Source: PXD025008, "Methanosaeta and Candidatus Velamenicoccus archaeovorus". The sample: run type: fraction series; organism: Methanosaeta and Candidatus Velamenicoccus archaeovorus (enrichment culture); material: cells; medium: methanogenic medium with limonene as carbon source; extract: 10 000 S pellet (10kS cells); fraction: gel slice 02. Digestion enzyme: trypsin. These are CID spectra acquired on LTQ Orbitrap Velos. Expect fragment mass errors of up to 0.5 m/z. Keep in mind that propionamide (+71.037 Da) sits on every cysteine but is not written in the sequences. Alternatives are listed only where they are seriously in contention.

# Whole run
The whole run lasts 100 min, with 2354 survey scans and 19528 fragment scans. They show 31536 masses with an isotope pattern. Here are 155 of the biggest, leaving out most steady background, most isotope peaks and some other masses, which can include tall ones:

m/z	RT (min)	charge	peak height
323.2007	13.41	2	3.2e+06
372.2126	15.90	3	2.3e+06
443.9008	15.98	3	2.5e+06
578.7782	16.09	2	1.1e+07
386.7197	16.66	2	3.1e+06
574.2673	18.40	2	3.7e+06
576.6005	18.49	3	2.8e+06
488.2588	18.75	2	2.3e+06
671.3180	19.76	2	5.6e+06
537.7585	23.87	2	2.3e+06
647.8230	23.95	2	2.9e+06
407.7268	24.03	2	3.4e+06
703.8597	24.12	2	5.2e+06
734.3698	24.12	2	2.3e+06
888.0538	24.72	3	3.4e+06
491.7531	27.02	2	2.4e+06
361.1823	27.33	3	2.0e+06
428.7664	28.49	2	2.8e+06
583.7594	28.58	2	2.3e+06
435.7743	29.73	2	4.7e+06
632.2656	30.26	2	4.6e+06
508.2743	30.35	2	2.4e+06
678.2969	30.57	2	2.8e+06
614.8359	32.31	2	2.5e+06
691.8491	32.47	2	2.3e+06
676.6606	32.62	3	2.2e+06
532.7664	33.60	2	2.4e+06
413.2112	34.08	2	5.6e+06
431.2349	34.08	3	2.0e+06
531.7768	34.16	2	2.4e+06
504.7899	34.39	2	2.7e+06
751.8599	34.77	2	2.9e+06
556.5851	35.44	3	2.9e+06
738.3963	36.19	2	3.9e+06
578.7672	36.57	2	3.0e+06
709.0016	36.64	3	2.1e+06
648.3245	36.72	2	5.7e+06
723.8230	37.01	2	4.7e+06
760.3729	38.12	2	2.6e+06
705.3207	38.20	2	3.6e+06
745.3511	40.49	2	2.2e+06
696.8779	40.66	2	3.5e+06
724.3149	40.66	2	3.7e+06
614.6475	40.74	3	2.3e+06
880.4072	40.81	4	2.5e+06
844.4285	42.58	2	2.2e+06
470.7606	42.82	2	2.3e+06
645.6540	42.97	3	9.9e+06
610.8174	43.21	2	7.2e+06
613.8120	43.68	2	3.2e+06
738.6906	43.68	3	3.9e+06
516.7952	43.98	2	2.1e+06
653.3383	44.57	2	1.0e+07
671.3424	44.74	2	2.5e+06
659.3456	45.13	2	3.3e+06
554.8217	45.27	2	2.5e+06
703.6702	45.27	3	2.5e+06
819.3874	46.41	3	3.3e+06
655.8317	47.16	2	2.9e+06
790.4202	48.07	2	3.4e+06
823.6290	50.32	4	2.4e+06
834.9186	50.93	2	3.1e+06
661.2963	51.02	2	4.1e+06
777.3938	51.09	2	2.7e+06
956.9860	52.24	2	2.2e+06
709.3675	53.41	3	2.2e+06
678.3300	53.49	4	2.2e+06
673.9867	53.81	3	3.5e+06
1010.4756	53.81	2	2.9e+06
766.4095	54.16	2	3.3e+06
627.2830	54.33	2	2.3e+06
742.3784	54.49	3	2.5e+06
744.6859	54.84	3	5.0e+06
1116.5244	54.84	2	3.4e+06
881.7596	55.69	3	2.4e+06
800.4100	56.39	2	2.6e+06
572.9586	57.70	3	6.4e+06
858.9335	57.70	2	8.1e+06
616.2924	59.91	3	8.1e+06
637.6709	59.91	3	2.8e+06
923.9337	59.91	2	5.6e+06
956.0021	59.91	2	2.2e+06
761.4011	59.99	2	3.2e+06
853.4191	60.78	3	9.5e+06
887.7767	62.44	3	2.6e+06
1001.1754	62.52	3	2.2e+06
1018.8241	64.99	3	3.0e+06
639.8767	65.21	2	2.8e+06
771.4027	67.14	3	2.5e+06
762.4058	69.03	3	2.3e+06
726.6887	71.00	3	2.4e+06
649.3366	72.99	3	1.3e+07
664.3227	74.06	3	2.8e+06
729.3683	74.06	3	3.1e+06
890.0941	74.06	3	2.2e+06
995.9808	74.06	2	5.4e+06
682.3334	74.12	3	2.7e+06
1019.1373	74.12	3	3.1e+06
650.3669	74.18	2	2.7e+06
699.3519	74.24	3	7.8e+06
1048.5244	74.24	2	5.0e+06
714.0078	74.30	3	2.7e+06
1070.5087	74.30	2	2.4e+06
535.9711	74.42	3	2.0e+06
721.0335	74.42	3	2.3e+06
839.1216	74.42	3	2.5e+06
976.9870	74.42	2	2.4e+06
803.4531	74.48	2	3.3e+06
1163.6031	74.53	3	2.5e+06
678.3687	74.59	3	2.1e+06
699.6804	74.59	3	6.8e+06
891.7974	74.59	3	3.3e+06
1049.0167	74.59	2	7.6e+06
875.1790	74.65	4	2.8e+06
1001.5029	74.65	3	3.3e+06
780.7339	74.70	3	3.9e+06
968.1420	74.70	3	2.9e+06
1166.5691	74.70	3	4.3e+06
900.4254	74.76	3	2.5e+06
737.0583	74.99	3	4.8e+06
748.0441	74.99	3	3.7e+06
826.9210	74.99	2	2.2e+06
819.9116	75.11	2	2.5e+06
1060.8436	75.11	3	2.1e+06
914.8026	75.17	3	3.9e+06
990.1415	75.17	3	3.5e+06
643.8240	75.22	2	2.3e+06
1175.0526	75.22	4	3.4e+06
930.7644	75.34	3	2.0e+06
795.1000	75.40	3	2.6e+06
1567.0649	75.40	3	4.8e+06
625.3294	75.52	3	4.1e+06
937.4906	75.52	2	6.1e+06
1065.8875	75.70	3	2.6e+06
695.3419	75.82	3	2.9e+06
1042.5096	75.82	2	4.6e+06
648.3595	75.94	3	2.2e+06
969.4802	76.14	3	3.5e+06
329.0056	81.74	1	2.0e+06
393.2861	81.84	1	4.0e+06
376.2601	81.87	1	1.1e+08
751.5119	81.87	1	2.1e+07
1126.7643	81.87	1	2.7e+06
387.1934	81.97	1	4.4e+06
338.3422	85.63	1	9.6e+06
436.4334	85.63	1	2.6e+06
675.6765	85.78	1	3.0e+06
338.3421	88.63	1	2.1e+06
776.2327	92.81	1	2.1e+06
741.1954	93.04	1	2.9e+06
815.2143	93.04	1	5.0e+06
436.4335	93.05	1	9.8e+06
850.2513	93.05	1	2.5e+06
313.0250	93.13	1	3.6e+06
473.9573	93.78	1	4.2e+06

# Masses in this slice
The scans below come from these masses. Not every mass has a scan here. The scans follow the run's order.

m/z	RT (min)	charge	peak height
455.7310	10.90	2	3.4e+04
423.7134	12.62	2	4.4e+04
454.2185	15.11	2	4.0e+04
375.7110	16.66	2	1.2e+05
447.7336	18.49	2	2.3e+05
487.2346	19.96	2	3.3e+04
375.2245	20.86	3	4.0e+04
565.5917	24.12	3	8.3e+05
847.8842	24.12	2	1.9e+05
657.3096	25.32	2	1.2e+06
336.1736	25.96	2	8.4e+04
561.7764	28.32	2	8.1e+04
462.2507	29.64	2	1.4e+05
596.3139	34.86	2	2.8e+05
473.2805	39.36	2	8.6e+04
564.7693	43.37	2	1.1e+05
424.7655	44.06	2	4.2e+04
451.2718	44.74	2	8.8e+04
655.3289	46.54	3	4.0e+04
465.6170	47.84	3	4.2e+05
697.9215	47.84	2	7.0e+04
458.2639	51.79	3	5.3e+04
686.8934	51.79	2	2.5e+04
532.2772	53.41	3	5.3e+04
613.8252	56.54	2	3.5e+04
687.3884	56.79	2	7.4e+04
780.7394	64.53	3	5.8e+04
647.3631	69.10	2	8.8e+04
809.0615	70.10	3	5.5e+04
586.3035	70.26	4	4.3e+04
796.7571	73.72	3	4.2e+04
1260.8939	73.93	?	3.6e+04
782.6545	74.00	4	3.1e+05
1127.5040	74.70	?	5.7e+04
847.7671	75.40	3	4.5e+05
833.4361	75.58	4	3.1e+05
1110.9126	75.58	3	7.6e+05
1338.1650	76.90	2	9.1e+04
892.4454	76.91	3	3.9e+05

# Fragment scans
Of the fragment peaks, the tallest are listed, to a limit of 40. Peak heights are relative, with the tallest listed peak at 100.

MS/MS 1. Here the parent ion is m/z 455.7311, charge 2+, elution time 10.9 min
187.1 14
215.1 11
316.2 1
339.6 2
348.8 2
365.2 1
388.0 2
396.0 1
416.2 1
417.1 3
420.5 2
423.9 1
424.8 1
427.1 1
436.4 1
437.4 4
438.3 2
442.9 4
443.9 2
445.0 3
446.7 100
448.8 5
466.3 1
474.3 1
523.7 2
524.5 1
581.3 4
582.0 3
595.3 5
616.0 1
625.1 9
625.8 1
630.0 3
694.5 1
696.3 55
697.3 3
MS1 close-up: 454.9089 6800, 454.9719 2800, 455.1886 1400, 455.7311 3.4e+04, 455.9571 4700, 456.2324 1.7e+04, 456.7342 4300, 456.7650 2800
Best candidate: TLTETAM(+15.99)K, confident
Identified fragments: p-H2O++ (446.7) | y6 (696.3) | a2 (187.1) | b2 (215.1) | y5 (595.3) | y6 iso1 (697.3) | y6++ (348.8) | y6-H2O++ (339.6)

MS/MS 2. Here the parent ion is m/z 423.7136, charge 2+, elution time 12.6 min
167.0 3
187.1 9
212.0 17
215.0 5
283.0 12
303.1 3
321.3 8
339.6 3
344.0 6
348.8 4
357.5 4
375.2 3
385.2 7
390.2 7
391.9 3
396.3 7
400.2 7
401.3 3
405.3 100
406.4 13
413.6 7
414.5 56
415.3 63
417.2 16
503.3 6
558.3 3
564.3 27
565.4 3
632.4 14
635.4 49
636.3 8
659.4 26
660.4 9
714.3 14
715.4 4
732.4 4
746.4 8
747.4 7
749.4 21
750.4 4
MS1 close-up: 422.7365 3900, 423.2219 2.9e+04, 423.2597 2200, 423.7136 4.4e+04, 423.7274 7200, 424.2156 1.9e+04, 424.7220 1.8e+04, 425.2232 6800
Best candidate: PNAFNQR, confident
Identified fragments: p-H2O++ (414.5) | y5 (635.4) | y4 (564.3) | y6 (749.4) | b2 (212.0) | y3 (417.2) | b3 (283.0) | y5 iso1 (636.3) | y3-NH3 (400.2) | y6 iso1 (750.4) | y6-NH3 (732.4) | y2 (303.1) | y6++ (375.2) | y4 iso1 (565.4)

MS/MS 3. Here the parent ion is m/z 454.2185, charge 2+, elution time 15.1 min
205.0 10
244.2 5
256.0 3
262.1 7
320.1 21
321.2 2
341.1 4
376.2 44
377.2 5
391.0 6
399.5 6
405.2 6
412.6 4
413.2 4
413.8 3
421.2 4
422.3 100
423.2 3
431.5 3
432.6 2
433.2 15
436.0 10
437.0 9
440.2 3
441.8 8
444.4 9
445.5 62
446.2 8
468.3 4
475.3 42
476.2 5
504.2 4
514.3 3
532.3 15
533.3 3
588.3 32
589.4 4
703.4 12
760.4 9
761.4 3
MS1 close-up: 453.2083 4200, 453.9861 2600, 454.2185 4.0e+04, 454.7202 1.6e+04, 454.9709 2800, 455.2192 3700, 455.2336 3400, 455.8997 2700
Best candidate: M(+15.99)GDLVNSR, confident
Identified fragments: p-H2O++ (445.5) | y3 (376.2) | y4 (475.3) | y5 (588.3) | b3 (320.1) | b4 (433.2) | b5 (532.3) | y6 (703.4) | b2 (205.0) | y7 (760.4) | y2 (262.1) | a4 (405.2) | y4 iso1 (476.2) | y3 iso1 (377.2) | y2-H2O (244.2) | y5 iso1 (589.4) | y7 iso1 (761.4) | b5 iso1 (533.3) | b5-H2O (514.3)

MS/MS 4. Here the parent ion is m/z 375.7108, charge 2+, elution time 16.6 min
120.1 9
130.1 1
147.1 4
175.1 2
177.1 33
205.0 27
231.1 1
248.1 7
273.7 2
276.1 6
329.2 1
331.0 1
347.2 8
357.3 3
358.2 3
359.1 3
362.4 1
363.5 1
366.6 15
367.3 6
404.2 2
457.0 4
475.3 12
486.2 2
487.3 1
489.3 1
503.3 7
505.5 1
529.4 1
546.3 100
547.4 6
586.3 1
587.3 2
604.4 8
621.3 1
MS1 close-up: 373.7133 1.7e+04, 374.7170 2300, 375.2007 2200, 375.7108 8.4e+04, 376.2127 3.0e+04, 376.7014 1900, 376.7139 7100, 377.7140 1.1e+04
Best candidate: GFAQVTK, confident
Identified fragments: y5 (546.3) | a2 (177.1) | b2 (205.0) | p-H2O++ (366.6) | y4 (475.3) | immonium F (120.1) | b6 (604.4) | y3 (347.2) | b5 (503.3) | b3 (276.1) | y5 iso1 (547.4) | y1 (147.1) | b5-NH3 (486.2) | b6-NH3 (587.3) | y5++ (273.7) | b4 (404.2)

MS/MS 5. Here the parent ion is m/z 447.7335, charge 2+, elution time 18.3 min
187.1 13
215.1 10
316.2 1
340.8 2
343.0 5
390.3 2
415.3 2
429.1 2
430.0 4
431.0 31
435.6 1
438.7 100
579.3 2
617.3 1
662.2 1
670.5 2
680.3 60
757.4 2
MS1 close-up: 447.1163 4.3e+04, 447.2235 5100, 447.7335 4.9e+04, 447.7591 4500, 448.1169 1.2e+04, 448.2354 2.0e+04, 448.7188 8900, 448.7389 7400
Against scan 1, the neutral mass is about 16.00 Da lighter. Shared peaks include that scan's b2. Shifted by that mass: scan 1's y5 to 579.3, y6 to 680.3.
Best candidate: TLTETAMK, fairly confident
Identified fragments: p-H2O++ (438.7) | y6 (680.3) | a2 (187.1) | b2 (215.1) | y5 (579.3) | b6 (617.3) | b3 (316.2)

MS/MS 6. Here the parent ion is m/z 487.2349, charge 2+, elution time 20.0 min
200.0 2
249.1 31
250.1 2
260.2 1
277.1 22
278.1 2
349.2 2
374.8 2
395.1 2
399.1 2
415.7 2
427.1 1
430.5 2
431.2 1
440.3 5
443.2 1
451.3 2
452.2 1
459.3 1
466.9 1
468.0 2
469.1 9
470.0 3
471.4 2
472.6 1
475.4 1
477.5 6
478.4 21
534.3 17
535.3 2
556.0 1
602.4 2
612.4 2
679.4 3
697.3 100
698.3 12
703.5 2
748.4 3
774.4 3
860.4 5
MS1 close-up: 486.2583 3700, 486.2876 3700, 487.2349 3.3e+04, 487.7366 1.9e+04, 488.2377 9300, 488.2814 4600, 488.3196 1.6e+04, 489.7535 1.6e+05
Best candidate: LYYGTNDK, confident
Identified fragments: y6 (697.3) | a2 (249.1) | b2 (277.1) | p-H2O++ (478.4) | y5 (534.3) | y6 iso1 (698.3) | b3 (440.3) | y7 (860.4) | y6-H2O (679.4) | y5 iso1 (535.3)

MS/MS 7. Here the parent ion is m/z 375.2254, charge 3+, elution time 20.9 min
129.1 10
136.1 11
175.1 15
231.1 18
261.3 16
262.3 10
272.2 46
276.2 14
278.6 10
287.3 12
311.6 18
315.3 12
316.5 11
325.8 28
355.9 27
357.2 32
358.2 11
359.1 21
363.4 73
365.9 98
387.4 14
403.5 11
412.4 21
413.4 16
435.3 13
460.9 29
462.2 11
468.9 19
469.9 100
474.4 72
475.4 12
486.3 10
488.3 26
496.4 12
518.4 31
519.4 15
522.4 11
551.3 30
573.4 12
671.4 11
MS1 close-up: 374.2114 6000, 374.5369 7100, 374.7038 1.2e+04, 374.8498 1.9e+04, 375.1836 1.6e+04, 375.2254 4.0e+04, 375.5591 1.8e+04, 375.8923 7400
Best candidate: GKLDHVSVIR, confident
Identified fragments: y8++ (469.9) | y4 (474.4) | b5 (551.3) | b6++ (325.8) | y6++ (355.9) | y1 (175.1) | b5++ or y7+++ (276.2) | y3 (387.4) | y5++ (287.3) | y5 (573.4)

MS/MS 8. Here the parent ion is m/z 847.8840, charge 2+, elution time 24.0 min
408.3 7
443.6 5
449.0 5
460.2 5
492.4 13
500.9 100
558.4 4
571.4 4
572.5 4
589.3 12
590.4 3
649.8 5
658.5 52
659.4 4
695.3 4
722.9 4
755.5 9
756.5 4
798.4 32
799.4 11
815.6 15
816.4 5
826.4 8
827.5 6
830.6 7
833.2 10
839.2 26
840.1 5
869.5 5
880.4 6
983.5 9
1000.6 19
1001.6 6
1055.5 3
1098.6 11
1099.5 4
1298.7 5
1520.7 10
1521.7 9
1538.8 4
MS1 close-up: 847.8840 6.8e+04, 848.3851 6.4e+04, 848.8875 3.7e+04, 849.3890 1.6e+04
Best candidate: SYESIDNAPEERER, confident
Identified fragments: y8++ (500.9) | y11++ (658.5) | y6-NH3 (798.4) | p-H2O++ (839.2) | y8 (1000.6) | y6 (815.6) | y4 (589.3) | y6-NH3 iso1 (799.4) | y9-NH3 (1098.6) | b13 (1520.7) | y8-NH3 (983.5) | b13 iso1 (1521.7) | b8 (880.4) | y8 iso1 (1001.6) | y3 (460.2) | y6 iso1 (816.4) | y11-NH3 (1298.7) | y7-NH3 (869.5) | y12++ (722.9) | y9++ (558.4) | y4-NH3 (572.5) | y9-NH3 iso1 (1099.5) | b6 (695.3) | y4-H2O (571.4) | y4 iso1 (590.4)

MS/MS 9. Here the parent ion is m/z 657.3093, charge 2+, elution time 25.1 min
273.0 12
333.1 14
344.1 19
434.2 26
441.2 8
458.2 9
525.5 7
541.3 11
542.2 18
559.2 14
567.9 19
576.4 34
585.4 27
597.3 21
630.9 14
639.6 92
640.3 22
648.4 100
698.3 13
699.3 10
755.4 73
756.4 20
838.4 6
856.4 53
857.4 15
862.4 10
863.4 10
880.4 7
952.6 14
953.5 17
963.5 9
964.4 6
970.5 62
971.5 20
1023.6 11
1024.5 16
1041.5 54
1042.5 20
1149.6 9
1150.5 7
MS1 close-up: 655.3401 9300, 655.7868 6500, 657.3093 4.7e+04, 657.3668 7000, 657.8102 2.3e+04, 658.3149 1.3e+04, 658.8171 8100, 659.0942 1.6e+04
Best candidate: SGQANTGTYTWK, confident
Identified fragments: p-H2O++ (648.4) | y6 (755.4) | y8 (970.5) | y9 (1041.5) | y7 (856.4) | y10-H2O++ (576.4) | y10++ (585.4) | y3 (434.2) | y4 (597.3) | y6 iso1 (756.4) | y8 iso1 (971.5) | y9 iso1 (1042.5) | b4 (344.1) | b6-NH3 (542.2) | y8-NH3 (953.5) | y9-NH3 (1024.5) | y7 iso1 (857.4) | y2 (333.1) | b6 (559.2) | y5 (698.3) | b3 (273.0) | b6-H2O (541.3) | b9-H2O (862.4) | b11-H2O (1149.6) | b5 (458.2) | b10-H2O (963.5) | b5-NH3 (441.2) | b9 (880.4) | y7-H2O (838.4)

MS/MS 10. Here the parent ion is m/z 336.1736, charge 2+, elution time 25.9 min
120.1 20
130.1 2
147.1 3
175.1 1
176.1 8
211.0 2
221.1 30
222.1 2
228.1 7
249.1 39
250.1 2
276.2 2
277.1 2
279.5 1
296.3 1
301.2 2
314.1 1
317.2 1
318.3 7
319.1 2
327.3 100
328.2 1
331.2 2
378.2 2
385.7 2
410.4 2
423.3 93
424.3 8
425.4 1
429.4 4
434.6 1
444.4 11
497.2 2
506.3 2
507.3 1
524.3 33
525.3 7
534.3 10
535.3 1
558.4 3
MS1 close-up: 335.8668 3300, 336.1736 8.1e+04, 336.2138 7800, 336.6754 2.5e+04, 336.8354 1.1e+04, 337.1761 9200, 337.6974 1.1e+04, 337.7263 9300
Best candidate: no peptide assigned

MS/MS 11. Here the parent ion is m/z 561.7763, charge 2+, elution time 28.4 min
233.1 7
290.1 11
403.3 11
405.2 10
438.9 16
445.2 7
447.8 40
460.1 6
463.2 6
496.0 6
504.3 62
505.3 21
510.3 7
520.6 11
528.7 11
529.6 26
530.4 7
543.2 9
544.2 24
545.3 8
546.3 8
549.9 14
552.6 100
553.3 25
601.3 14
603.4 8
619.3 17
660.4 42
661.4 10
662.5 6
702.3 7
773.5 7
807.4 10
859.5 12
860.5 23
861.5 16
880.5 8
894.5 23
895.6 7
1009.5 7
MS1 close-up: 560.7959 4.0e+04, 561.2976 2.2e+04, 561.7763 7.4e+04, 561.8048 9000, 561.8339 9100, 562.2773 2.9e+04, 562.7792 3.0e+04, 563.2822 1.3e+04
Best candidate: LDSM(+15.99)GVTIDR, confident
Identified fragments: p-H2O++ (552.6) | y4 (504.3) | y6 (660.4) | y8++ (447.8) | y8 (894.5) | y4 iso1 (505.3) | b6 (619.3) | y8-H2O++ (438.9) | b6-H2O (601.3) | y2 (290.1) | y3 (403.3) | y7 (807.4) | y6 iso1 (661.4) | y5 (603.4) | y8 iso1 (895.6) | b4-H2O (445.2) | y9 (1009.5) | b7-H2O (702.3) | b4 (463.2)

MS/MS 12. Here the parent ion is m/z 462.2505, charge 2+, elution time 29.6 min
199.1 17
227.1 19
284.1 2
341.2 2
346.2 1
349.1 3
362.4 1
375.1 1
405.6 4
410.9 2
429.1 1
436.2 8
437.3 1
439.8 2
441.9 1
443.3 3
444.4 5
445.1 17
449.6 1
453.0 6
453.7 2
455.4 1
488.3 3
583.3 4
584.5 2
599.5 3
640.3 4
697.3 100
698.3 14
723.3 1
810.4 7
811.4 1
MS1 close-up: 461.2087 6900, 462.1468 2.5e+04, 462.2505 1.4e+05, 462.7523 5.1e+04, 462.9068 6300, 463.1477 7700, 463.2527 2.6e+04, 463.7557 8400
Best candidate: ILGGFSSSR, confident
Identified fragments: y7 (697.3) | b2 (227.1) | a2 (199.1) | y7 iso1 (698.3) | y4 (436.2) | y8 (810.4) | y6 (640.3) | y8++ (405.6) | y5 (583.3) | b5 (488.3) | y3 (349.1) | b4 (341.2) | y4 iso1 (437.3) | y8 iso1 (811.4)

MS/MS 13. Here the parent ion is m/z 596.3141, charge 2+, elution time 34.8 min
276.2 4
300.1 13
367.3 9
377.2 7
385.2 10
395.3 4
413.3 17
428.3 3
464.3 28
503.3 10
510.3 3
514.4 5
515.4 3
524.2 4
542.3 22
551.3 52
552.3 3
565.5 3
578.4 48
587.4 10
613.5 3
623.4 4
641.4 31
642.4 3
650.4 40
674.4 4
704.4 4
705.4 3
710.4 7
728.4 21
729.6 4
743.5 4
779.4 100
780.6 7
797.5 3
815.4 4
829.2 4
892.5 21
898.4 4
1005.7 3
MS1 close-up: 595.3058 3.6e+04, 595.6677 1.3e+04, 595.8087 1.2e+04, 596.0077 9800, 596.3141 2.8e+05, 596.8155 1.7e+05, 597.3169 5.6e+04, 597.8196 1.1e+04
Best candidate: ADLIEVSSTTR, confident
Identified fragments: y7 (779.4) | y5 (551.3) | y6 (650.4) | b6 (641.4) | y4 (464.3) | b5 (542.3) | y8 (892.5) | b7 (728.4) | b4 (413.3) | b3 (300.1) | y9++ (503.3) | p-H2O++ (587.4) | a4 (385.2) | b7-H2O (710.4) | y3 (377.2) | y7 iso1 (780.6) | b8 (815.4) | y2 (276.2) | b6-H2O (623.4) | b4-H2O (395.3) | b5-H2O (524.2) | b9-H2O (898.4) | b8-H2O (797.5) | b6 iso1 (642.4) | y9 (1005.7) | y5 iso1 (552.3)

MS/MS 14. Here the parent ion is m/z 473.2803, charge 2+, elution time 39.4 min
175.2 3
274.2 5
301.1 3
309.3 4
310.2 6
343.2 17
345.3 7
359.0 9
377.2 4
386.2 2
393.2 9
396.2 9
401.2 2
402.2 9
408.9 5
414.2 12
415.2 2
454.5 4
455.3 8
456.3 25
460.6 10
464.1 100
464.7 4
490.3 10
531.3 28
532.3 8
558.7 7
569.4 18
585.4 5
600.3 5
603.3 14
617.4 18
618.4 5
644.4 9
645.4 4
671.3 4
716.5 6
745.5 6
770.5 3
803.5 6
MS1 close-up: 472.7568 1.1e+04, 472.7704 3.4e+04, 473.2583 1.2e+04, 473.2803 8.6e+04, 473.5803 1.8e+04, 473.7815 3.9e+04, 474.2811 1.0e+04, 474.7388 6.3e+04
Best candidate: AASFILPAR, confident
Identified fragments: p-H2O++ (464.1) | y4 (456.3) | y5 (569.4) | y3 (343.2) | b6 (603.3) | b5 (490.3) | y7++ (402.2) | y6++ (359.0) | y7-H2O++ (393.2) | y6 (716.5) | y7 (803.5) | b6-H2O (585.4) | b4 (377.2) | y1 (175.2)

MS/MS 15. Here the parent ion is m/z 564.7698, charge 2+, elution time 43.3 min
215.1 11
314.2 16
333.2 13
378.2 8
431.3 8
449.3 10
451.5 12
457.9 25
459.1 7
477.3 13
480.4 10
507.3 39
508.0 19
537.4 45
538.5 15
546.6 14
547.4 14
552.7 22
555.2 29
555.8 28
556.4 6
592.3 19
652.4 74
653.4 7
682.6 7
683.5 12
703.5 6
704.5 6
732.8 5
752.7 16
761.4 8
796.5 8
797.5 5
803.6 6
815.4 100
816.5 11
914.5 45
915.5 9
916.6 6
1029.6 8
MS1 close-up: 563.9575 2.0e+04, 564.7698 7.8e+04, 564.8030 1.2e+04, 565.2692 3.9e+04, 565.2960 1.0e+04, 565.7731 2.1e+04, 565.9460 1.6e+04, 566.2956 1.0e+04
Best candidate: VDVYDGFTGR, confident
Identified fragments: y7 (815.4) | y6 (652.4) | y8 (914.5) | y5 (537.4) | p-H2O++ (555.8) | y8++ (457.9) | b5 (592.3) | b3 (314.2) | y5 iso1 (538.5) | y3 (333.2) | b4 (477.3) | y7 iso1 (816.5) | b2 (215.1) | y4 (480.4) | a4 (449.3) | y8 iso1 (915.5) | y9 (1029.6) | b7 (796.5) | y6 iso1 (653.4)

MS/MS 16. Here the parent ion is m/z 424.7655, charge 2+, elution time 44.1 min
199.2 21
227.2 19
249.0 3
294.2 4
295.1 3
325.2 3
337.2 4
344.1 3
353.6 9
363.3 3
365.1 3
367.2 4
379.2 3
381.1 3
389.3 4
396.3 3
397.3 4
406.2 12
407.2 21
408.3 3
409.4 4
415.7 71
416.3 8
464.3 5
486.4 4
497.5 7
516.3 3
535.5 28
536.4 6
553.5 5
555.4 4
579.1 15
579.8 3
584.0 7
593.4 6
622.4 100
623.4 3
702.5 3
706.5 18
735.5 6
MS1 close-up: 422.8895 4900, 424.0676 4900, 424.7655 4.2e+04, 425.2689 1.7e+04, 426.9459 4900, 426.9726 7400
Best candidate: LLSQIFK, confident
Identified fragments: y5 (622.4) | p-H2O++ (415.7) | y4 (535.5) | y3 (407.2) | a2 (199.2) | b2 (227.2) | y6 (735.5) | y4 iso1 (536.4) | y2 (294.2) | b5 (555.4) | y3-H2O (389.3) | b6 (702.5) | y3 iso1 (408.3) | y5 iso1 (623.4)

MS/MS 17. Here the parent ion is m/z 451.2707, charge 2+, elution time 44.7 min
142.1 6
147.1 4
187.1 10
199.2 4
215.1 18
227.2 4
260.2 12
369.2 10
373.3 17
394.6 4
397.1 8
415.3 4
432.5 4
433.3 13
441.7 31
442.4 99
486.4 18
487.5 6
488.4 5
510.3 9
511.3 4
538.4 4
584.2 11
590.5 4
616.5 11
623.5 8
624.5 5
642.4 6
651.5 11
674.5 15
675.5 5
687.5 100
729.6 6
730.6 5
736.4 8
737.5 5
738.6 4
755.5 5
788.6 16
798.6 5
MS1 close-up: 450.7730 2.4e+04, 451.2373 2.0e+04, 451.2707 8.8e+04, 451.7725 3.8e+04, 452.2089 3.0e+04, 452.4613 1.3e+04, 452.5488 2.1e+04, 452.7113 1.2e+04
Best candidate: LTAQDLLK, confident
Identified fragments: y6 (687.5) | p-H2O++ (442.4) | b2 (215.1) | y3 (373.3) | y7 (788.6) | y2 (260.2) | y5 (616.5) | a2 (187.1) | b6 (642.4) | b7 (755.5) | y1 (147.1)

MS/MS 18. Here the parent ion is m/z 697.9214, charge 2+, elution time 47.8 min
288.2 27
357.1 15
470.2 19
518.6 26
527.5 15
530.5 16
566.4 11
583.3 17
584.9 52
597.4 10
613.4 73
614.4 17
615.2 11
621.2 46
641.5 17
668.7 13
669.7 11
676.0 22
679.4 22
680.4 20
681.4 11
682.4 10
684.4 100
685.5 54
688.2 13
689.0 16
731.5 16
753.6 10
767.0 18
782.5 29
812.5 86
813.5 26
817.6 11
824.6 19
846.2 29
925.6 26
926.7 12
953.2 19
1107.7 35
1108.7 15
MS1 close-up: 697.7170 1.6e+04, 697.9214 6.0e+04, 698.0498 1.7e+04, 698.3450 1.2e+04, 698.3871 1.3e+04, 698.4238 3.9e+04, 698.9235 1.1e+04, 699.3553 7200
Best candidate: ILDQLKAPVEIR, confident
Identified fragments: y6 (684.4) | y7 (812.5) | y5 (613.4) | y6 iso1 (685.5) | y10++ (584.9) | b10 (1107.7) | b7 (782.5) | y2 (288.2) | y7 iso1 (813.5) | y8 (925.6) | b4 (470.2) | y11++ (641.5) | y5 iso1 (614.4) | b5 (583.3) | p-H2O++ (689.0) | y9++ (527.5) | b10 iso1 (1108.7) | y8 iso1 (926.7) | b5-NH3 (566.4)

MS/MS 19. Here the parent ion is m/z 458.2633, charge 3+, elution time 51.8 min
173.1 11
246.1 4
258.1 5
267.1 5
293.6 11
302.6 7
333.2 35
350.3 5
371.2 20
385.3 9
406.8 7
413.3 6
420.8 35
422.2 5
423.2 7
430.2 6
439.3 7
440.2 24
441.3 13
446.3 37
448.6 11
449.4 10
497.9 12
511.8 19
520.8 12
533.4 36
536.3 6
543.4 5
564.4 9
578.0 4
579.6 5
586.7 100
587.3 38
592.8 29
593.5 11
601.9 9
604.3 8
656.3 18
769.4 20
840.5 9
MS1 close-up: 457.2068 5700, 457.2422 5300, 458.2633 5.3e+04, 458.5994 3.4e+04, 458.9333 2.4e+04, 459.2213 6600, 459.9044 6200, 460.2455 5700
Best candidate: GLLKDEIASLSAR, confident
Identified fragments: y6-NH3 (587.3) | y4 (446.3) | y5 (533.4) | y3 (333.2) | b8++ (420.8) | y11-H2O++ (592.8) | b7 (769.4) | b10-H2O++ (511.8) | b6 (656.3) | b10++ (520.8) | y11++ (601.9) | b8 (840.5) | b11++ (564.4) | b7++ (385.3) | y6 (604.3) | y12+++ (439.3) | y6++ (302.6) | y10-H2O++ (536.3) | y7-H2O++ (350.3) | y2 (246.1)

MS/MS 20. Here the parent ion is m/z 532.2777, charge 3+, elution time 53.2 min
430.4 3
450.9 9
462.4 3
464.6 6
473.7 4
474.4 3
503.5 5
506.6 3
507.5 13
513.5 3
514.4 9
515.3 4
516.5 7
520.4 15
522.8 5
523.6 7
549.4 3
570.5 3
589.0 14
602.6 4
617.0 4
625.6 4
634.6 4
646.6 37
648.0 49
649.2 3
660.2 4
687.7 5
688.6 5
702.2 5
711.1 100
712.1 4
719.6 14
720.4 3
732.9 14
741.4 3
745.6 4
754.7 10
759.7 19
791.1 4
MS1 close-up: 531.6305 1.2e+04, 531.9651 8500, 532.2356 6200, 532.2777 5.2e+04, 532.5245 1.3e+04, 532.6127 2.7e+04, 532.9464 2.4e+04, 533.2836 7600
Best candidate: SSEDYLTALGNLRR, fairly confident
Identified fragments: y12++ or b13++ (711.1) | y11++ (646.6) | y10++ (589.0) | y9++ (507.5) | y13++ (754.7) | y8++ (450.9)

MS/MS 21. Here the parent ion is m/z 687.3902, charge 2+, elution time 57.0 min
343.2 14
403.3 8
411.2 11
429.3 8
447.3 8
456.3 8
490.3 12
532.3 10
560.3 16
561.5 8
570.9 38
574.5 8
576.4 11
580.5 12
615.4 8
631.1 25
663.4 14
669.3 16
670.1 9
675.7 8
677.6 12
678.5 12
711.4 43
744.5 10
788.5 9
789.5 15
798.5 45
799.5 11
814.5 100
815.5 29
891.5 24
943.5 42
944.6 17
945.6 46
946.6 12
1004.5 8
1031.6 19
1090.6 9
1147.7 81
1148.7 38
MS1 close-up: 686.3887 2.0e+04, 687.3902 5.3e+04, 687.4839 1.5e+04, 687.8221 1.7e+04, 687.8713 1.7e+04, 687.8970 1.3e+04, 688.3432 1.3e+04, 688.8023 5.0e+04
Best candidate: ILGFEPQVTLEK, confident
Identified fragments: y7 (814.5) | y10 (1147.7) | y8 (943.5) | y10 iso1 (1148.7) | y7 iso1 (815.5) | y11++ (631.1) | y8 iso1 (944.6) | b5 (560.3) | y4 (490.3) | p-H2O++ (678.5) | a5 (532.3) | y9 (1090.6) | a4 (403.3) | y10++ (574.5) | b5 iso1 (561.5)

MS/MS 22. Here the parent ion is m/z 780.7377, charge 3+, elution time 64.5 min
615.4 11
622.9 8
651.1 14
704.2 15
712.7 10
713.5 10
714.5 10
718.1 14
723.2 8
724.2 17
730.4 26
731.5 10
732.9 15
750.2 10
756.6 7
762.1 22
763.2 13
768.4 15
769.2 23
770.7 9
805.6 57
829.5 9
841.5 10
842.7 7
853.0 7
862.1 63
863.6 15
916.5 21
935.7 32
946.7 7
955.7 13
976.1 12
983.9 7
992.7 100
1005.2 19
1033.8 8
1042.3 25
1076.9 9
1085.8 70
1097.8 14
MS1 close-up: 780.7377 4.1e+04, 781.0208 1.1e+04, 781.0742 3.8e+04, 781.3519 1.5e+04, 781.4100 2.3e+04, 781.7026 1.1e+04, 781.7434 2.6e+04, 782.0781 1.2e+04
Best candidate: GLSVNFISDYKAESVDALVGQK, confident
Identified fragments: y18++ (992.7) | y20++ (1085.8) | y16++ (862.1) | y15++ (805.6) | y17++ (935.7) | y7 (730.4) | y19++ (1042.3) | y14++ or y21+++ (762.1) | y9 (916.5) | b19++ (1005.2) | b16++ (863.6) | b21++ (1097.8) | b18++ (955.7) | y6 (615.4) | y8 (829.5) | y12++ (622.9) | b18-H2O++ (946.7) | b14++ (756.6) | y16-H2O++ (853.0)

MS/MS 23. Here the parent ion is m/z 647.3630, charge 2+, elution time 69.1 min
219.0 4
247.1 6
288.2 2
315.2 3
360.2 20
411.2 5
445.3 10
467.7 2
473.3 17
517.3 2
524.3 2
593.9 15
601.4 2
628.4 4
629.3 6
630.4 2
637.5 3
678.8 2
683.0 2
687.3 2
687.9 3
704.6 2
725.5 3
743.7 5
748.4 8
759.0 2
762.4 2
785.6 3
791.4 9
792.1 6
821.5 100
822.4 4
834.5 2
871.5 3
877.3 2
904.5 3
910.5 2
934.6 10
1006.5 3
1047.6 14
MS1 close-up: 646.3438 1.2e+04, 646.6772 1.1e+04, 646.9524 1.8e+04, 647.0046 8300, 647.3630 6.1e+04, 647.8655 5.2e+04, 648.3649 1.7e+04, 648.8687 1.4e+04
Best candidate: FVLLPSSFDIR, confident
Identified fragments: y7 (821.5) | b3 (360.2) | b4 (473.3) | y9 (1047.6) | y8 (934.6) | a4 (445.3) | a6 (629.3) | b2 (247.1) | y7++ (411.2) | a2 (219.0) | y7 iso1 (822.4) | b9 (1006.5) | y8++ (467.7) | y2 (288.2)

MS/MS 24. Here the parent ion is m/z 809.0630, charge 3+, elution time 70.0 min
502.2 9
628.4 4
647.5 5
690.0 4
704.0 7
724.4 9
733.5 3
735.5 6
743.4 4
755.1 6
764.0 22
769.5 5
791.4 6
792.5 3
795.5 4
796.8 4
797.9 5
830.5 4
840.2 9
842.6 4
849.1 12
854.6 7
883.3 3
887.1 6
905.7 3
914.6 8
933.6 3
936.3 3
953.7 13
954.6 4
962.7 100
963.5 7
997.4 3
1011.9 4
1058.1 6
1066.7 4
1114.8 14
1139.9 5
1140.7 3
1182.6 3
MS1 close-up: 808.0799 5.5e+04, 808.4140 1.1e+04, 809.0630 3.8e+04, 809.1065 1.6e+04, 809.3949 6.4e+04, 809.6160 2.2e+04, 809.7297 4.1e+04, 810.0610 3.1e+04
Best candidate: SDSLVPANDPSVLFTSAGMNQFK, fairly confident
Identified fragments: y18++ (962.7) | y14++ (764.0) | y18-H2O++ (953.7) | y6 (724.4) | b5 (502.2) | y7 (795.5) | b12 (1182.6)

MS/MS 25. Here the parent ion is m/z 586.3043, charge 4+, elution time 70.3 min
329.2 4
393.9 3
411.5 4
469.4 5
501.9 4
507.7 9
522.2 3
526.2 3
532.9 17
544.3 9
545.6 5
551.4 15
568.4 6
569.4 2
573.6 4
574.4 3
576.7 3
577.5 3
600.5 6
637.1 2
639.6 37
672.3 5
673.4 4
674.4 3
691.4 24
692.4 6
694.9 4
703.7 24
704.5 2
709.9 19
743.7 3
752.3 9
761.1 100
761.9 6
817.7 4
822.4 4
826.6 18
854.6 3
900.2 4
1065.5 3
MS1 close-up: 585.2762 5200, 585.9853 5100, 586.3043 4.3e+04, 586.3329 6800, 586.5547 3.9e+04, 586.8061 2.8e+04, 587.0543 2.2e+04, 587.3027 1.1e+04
Best candidate: SQLSQFMDQVNPLAELTHKR, confident
Identified fragments: y13++ (761.1) | y11++ (639.6) | b6 (691.4) | y12++ (703.7) | y18+++ (709.9) | y14++ (826.6) | y9++ (532.9) | y14+++ (551.4) | y13+++ (507.7) | b5 (544.3) | b6 iso1 (692.4) | b7 (822.4) | y15++ (900.2) | b3 (329.2) | b5-H2O (526.2) | b9 (1065.5) | y7 (854.6)

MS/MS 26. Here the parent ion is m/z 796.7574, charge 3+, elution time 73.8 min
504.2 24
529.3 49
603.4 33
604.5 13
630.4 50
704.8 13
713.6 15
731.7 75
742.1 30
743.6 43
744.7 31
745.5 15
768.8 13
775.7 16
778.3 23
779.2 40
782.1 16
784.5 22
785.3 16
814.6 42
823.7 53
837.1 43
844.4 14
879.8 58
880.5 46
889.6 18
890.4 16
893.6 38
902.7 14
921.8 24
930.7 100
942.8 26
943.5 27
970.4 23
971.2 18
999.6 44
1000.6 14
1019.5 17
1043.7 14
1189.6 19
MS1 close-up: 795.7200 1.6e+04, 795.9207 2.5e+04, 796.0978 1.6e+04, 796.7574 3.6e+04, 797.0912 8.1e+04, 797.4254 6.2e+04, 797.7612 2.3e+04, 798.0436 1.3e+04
Best candidate: LPGYADSALMGLSQGIAITPGISR, fairly confident
Identified fragments: b19++ (930.7) | b15++ (731.7) | b18++ (879.8) | b17++ (823.7) | y6 (630.4) | y5 (529.3) | y7 (743.6) | y8 (814.6) | b16-H2O++ (779.2) | y15-H2O++ (742.1) | b19-H2O++ (921.8) | b12 (1189.6) | b10 (1019.5)

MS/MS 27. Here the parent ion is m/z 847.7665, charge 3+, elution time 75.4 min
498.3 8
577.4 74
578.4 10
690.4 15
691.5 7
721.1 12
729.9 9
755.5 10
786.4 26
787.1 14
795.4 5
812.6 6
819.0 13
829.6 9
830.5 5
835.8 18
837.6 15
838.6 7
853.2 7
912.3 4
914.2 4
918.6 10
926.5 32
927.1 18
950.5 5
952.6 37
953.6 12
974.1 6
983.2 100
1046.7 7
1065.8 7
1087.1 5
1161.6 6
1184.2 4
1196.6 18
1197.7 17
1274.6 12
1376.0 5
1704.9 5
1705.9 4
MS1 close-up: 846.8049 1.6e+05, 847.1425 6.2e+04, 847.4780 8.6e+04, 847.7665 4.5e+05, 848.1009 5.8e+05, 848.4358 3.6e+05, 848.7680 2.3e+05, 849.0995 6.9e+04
Best candidate: AALLEDAAYQDITTLDFIPFSAR, confident
Identified fragments: b18++ (983.2) | y5 (577.4) | y8 (952.6) | b17++ (926.5) | b15-H2O++ (786.4) | y6 (690.4) | y7 (837.6) | y8 iso1 (953.6) | b12 (1274.6) | b9 (918.6) | b8 (755.5) | y5 iso1 (578.4) | b14-H2O++ (729.9) | b5 (498.3) | y7 iso1 (838.6) | y9 (1065.8) | b16++ (853.2) | b10 (1046.7) | b11 (1161.6) | b18-H2O++ (974.1) | y14++ (812.6) | y19++ (1087.1) | b15++ (795.4) | b16 (1704.9) | b16 iso1 (1705.9) | b22++ (1184.2)

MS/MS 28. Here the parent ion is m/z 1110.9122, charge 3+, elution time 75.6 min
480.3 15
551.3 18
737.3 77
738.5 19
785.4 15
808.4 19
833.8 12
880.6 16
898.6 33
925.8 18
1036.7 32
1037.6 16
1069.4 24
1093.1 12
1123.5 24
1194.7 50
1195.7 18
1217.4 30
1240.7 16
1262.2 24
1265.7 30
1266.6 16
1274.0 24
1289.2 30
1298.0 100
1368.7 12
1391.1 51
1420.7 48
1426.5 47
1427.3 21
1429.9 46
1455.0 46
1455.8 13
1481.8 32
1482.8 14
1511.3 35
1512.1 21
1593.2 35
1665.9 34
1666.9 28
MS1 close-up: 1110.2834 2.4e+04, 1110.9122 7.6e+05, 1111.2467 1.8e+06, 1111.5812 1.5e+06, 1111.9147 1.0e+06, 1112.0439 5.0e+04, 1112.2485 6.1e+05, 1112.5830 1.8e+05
Best candidate: GSDLTPTLIDQVQIAIGGTGGAAASDIAWAGLYK, fairly confident
Identified fragments: b28++ (1298.0) | y6 (737.3) | b29++ (1391.1) | y11 (1194.7) | b30++ (1426.5) | b31++ (1455.0) | b32++ (1511.3) | b33++ (1593.2) | y18 or b16 (1665.9) | b9 (898.6) | b14 (1481.8) | y9 (1036.7) | y25++ (1217.4) | y12 (1265.7) | b28-H2O++ or b28-NH3++ (1289.2) | y26++ (1274.0) | b23++ (1069.4) | y10 or b11-H2O (1123.5) | b27++ (1262.2) | y6 iso1 (738.5) | y7 (808.4) | y20++ (925.8) | y11 iso1 (1195.7) | y5 (551.3) | b12 (1240.7) | y12 iso1 (1266.6) | b9-H2O (880.6) | y9 iso1 (1037.6) | y4 (480.3) | b8 (785.4) | b14 iso1 (1482.8) | b13 (1368.7) | y18++ or b16++ (833.8)

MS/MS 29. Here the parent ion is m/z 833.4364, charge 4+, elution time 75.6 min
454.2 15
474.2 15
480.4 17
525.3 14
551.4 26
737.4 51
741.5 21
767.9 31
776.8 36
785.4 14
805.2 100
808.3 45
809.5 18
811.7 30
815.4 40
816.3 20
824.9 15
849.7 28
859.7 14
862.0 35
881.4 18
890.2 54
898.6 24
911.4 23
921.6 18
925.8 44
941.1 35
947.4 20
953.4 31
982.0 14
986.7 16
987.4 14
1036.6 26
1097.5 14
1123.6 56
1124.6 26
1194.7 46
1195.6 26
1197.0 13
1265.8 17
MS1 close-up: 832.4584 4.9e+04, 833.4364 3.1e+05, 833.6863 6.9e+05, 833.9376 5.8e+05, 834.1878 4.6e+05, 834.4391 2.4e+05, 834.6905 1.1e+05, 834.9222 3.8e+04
The same neutral mass as scan 28, in a different charge state and at about the same time. Shared peaks include that scan's y4, y5, y6, y7, y9, y11, y12 and y20++.
Best candidate: GSDLTPTLIDQVQIAIGGTGGAAASDIAWAGLYK, confident
Identified fragments: y17++ (805.2) | y10 (1123.6) | y19++ (890.2) | y6 (737.4) | y11 (1194.7) | y7 (808.3) | y20++ (925.8) | b17++ (862.0) | b19++ (941.1) | y5 (551.4) | y11 iso1 (1195.6) | y9 (1036.6) | b9 (898.6) | b14++ (741.5) | y7 iso1 (809.5) | y8 (921.6) | y4 (480.4) | y12 (1265.8) | b5 (474.2) | y21++ (982.0) | b8 (785.4)

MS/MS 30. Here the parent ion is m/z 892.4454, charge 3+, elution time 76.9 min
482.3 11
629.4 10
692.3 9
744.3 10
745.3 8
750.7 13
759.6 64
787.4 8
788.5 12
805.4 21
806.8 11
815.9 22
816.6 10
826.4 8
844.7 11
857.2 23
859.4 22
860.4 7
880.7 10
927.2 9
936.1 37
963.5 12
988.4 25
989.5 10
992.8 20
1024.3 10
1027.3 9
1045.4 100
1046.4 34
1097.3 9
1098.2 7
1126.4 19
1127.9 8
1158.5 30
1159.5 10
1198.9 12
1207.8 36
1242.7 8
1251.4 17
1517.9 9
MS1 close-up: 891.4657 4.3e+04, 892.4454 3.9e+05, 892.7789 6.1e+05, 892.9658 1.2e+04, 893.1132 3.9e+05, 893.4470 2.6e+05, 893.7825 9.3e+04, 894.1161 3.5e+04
Best candidate: YTLSNLIGTALEQIIGEDDFGYSR, fairly confident
Identified fragments: y9 (1045.4) | b14++ (759.6) | y17++ (936.1) | b22++ (1207.8) | y9 iso1 (1046.4) | y10 (1158.5) | y8 (988.4) | y15++ (857.2) | y7 (859.4) | b15++ (815.9) | b7 (805.4) | y18++ (992.8) | b21++ (1126.4) | b23++ (1251.4) | b7-NH3 (788.5) | b22-H2O++ (1198.9) | b9 (963.5) | b16++ (844.7) | y4 (482.3) | b19++ (1024.3) | y8 iso1 (989.5) | y6 (744.3) | y5 (629.4) | y10 iso1 (1159.5) | y9-H2O (1027.3) | y20-H2O++ or b20++ (1097.3) | b6 (692.3) | b14 (1517.9) | b7-H2O (787.4) | y7 iso1 (860.4)

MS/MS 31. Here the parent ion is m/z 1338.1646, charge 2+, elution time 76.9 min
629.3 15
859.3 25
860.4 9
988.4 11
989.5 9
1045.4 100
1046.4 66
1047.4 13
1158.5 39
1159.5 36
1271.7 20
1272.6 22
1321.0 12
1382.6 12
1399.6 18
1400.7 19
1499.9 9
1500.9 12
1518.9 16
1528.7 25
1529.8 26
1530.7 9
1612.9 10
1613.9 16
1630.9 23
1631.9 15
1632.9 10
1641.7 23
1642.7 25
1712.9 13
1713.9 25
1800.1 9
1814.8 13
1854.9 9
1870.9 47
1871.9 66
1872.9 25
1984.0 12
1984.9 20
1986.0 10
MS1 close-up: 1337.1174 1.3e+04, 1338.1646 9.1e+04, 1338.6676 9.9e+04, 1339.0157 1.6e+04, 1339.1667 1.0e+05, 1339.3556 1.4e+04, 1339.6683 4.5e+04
Same neutral mass as scan 30, at another charge and at about the same time. The peaks in common include scan 30's y5, y7, y8, y9 and y10.
Best candidate: YTLSNLIGTALEQIIGEDDFGYSR, confident
Identified fragments: y9 (1045.4) | y17 iso1 (1871.9) | y9 iso1 (1046.4) | y17 (1870.9) | y10 (1158.5) | y10 iso1 (1159.5) | y13 iso1 (1529.8) | y7 (859.3) | y13 (1528.7) | y14 iso1 (1642.7) | b15 (1630.9) | y14 (1641.7) | y11 (1271.7) | y12 iso1 (1400.7) | y12 (1399.6) | b15-NH3 (1613.9) | b15 iso1 (1631.9) | y5 (629.3) | y15 (1712.9) | y12-NH3 (1382.6) | y18 (1984.0) | b14-NH3 (1500.9) | y8 (988.4) | b15-H2O (1612.9) | y7 iso1 (860.4) | b14-H2O (1499.9)

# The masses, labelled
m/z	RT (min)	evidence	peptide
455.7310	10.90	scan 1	TLTETAM(+15.99)K
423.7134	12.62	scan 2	PNAFNQR
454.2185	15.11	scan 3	M(+15.99)GDLVNSR
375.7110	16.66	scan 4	GFAQVTK
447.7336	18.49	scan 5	TLTETAMK
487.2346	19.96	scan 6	LYYGTNDK
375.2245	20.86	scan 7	GKLDHVSVIR
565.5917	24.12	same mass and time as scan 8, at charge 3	SYESIDNAPEERER
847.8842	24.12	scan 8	SYESIDNAPEERER
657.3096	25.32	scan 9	SGQANTGTYTWK
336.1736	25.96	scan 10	no label
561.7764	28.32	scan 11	LDSM(+15.99)GVTIDR
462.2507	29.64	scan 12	ILGGFSSSR
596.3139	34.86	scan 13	ADLIEVSSTTR
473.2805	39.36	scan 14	AASFILPAR
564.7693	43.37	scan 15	VDVYDGFTGR
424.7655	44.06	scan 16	LLSQIFK
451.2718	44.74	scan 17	LTAQDLLK
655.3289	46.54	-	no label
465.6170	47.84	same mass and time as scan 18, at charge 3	ILDQLKAPVEIR
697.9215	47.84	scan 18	ILDQLKAPVEIR
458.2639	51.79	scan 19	GLLKDEIASLSAR
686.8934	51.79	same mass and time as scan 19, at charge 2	GLLKDEIASLSAR
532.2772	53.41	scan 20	SSEDYLTALGNLRR
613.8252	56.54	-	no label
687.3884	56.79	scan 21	ILGFEPQVTLEK
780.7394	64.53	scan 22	GLSVNFISDYKAESVDALVGQK
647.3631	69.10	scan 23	FVLLPSSFDIR
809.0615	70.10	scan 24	SDSLVPANDPSVLFTSAGMNQFK
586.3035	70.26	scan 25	SQLSQFMDQVNPLAELTHKR
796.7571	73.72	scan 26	LPGYADSALMGLSQGIAITPGISR
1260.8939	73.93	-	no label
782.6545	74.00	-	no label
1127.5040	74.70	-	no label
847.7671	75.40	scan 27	AALLEDAAYQDITTLDFIPFSAR
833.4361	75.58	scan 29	GSDLTPTLIDQVQIAIGGTGGAAASDIAWAGLYK
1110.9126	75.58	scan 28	GSDLTPTLIDQVQIAIGGTGGAAASDIAWAGLYK
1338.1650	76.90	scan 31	YTLSNLIGTALEQIIGEDDFGYSR
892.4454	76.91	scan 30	YTLSNLIGTALEQIIGEDDFGYSR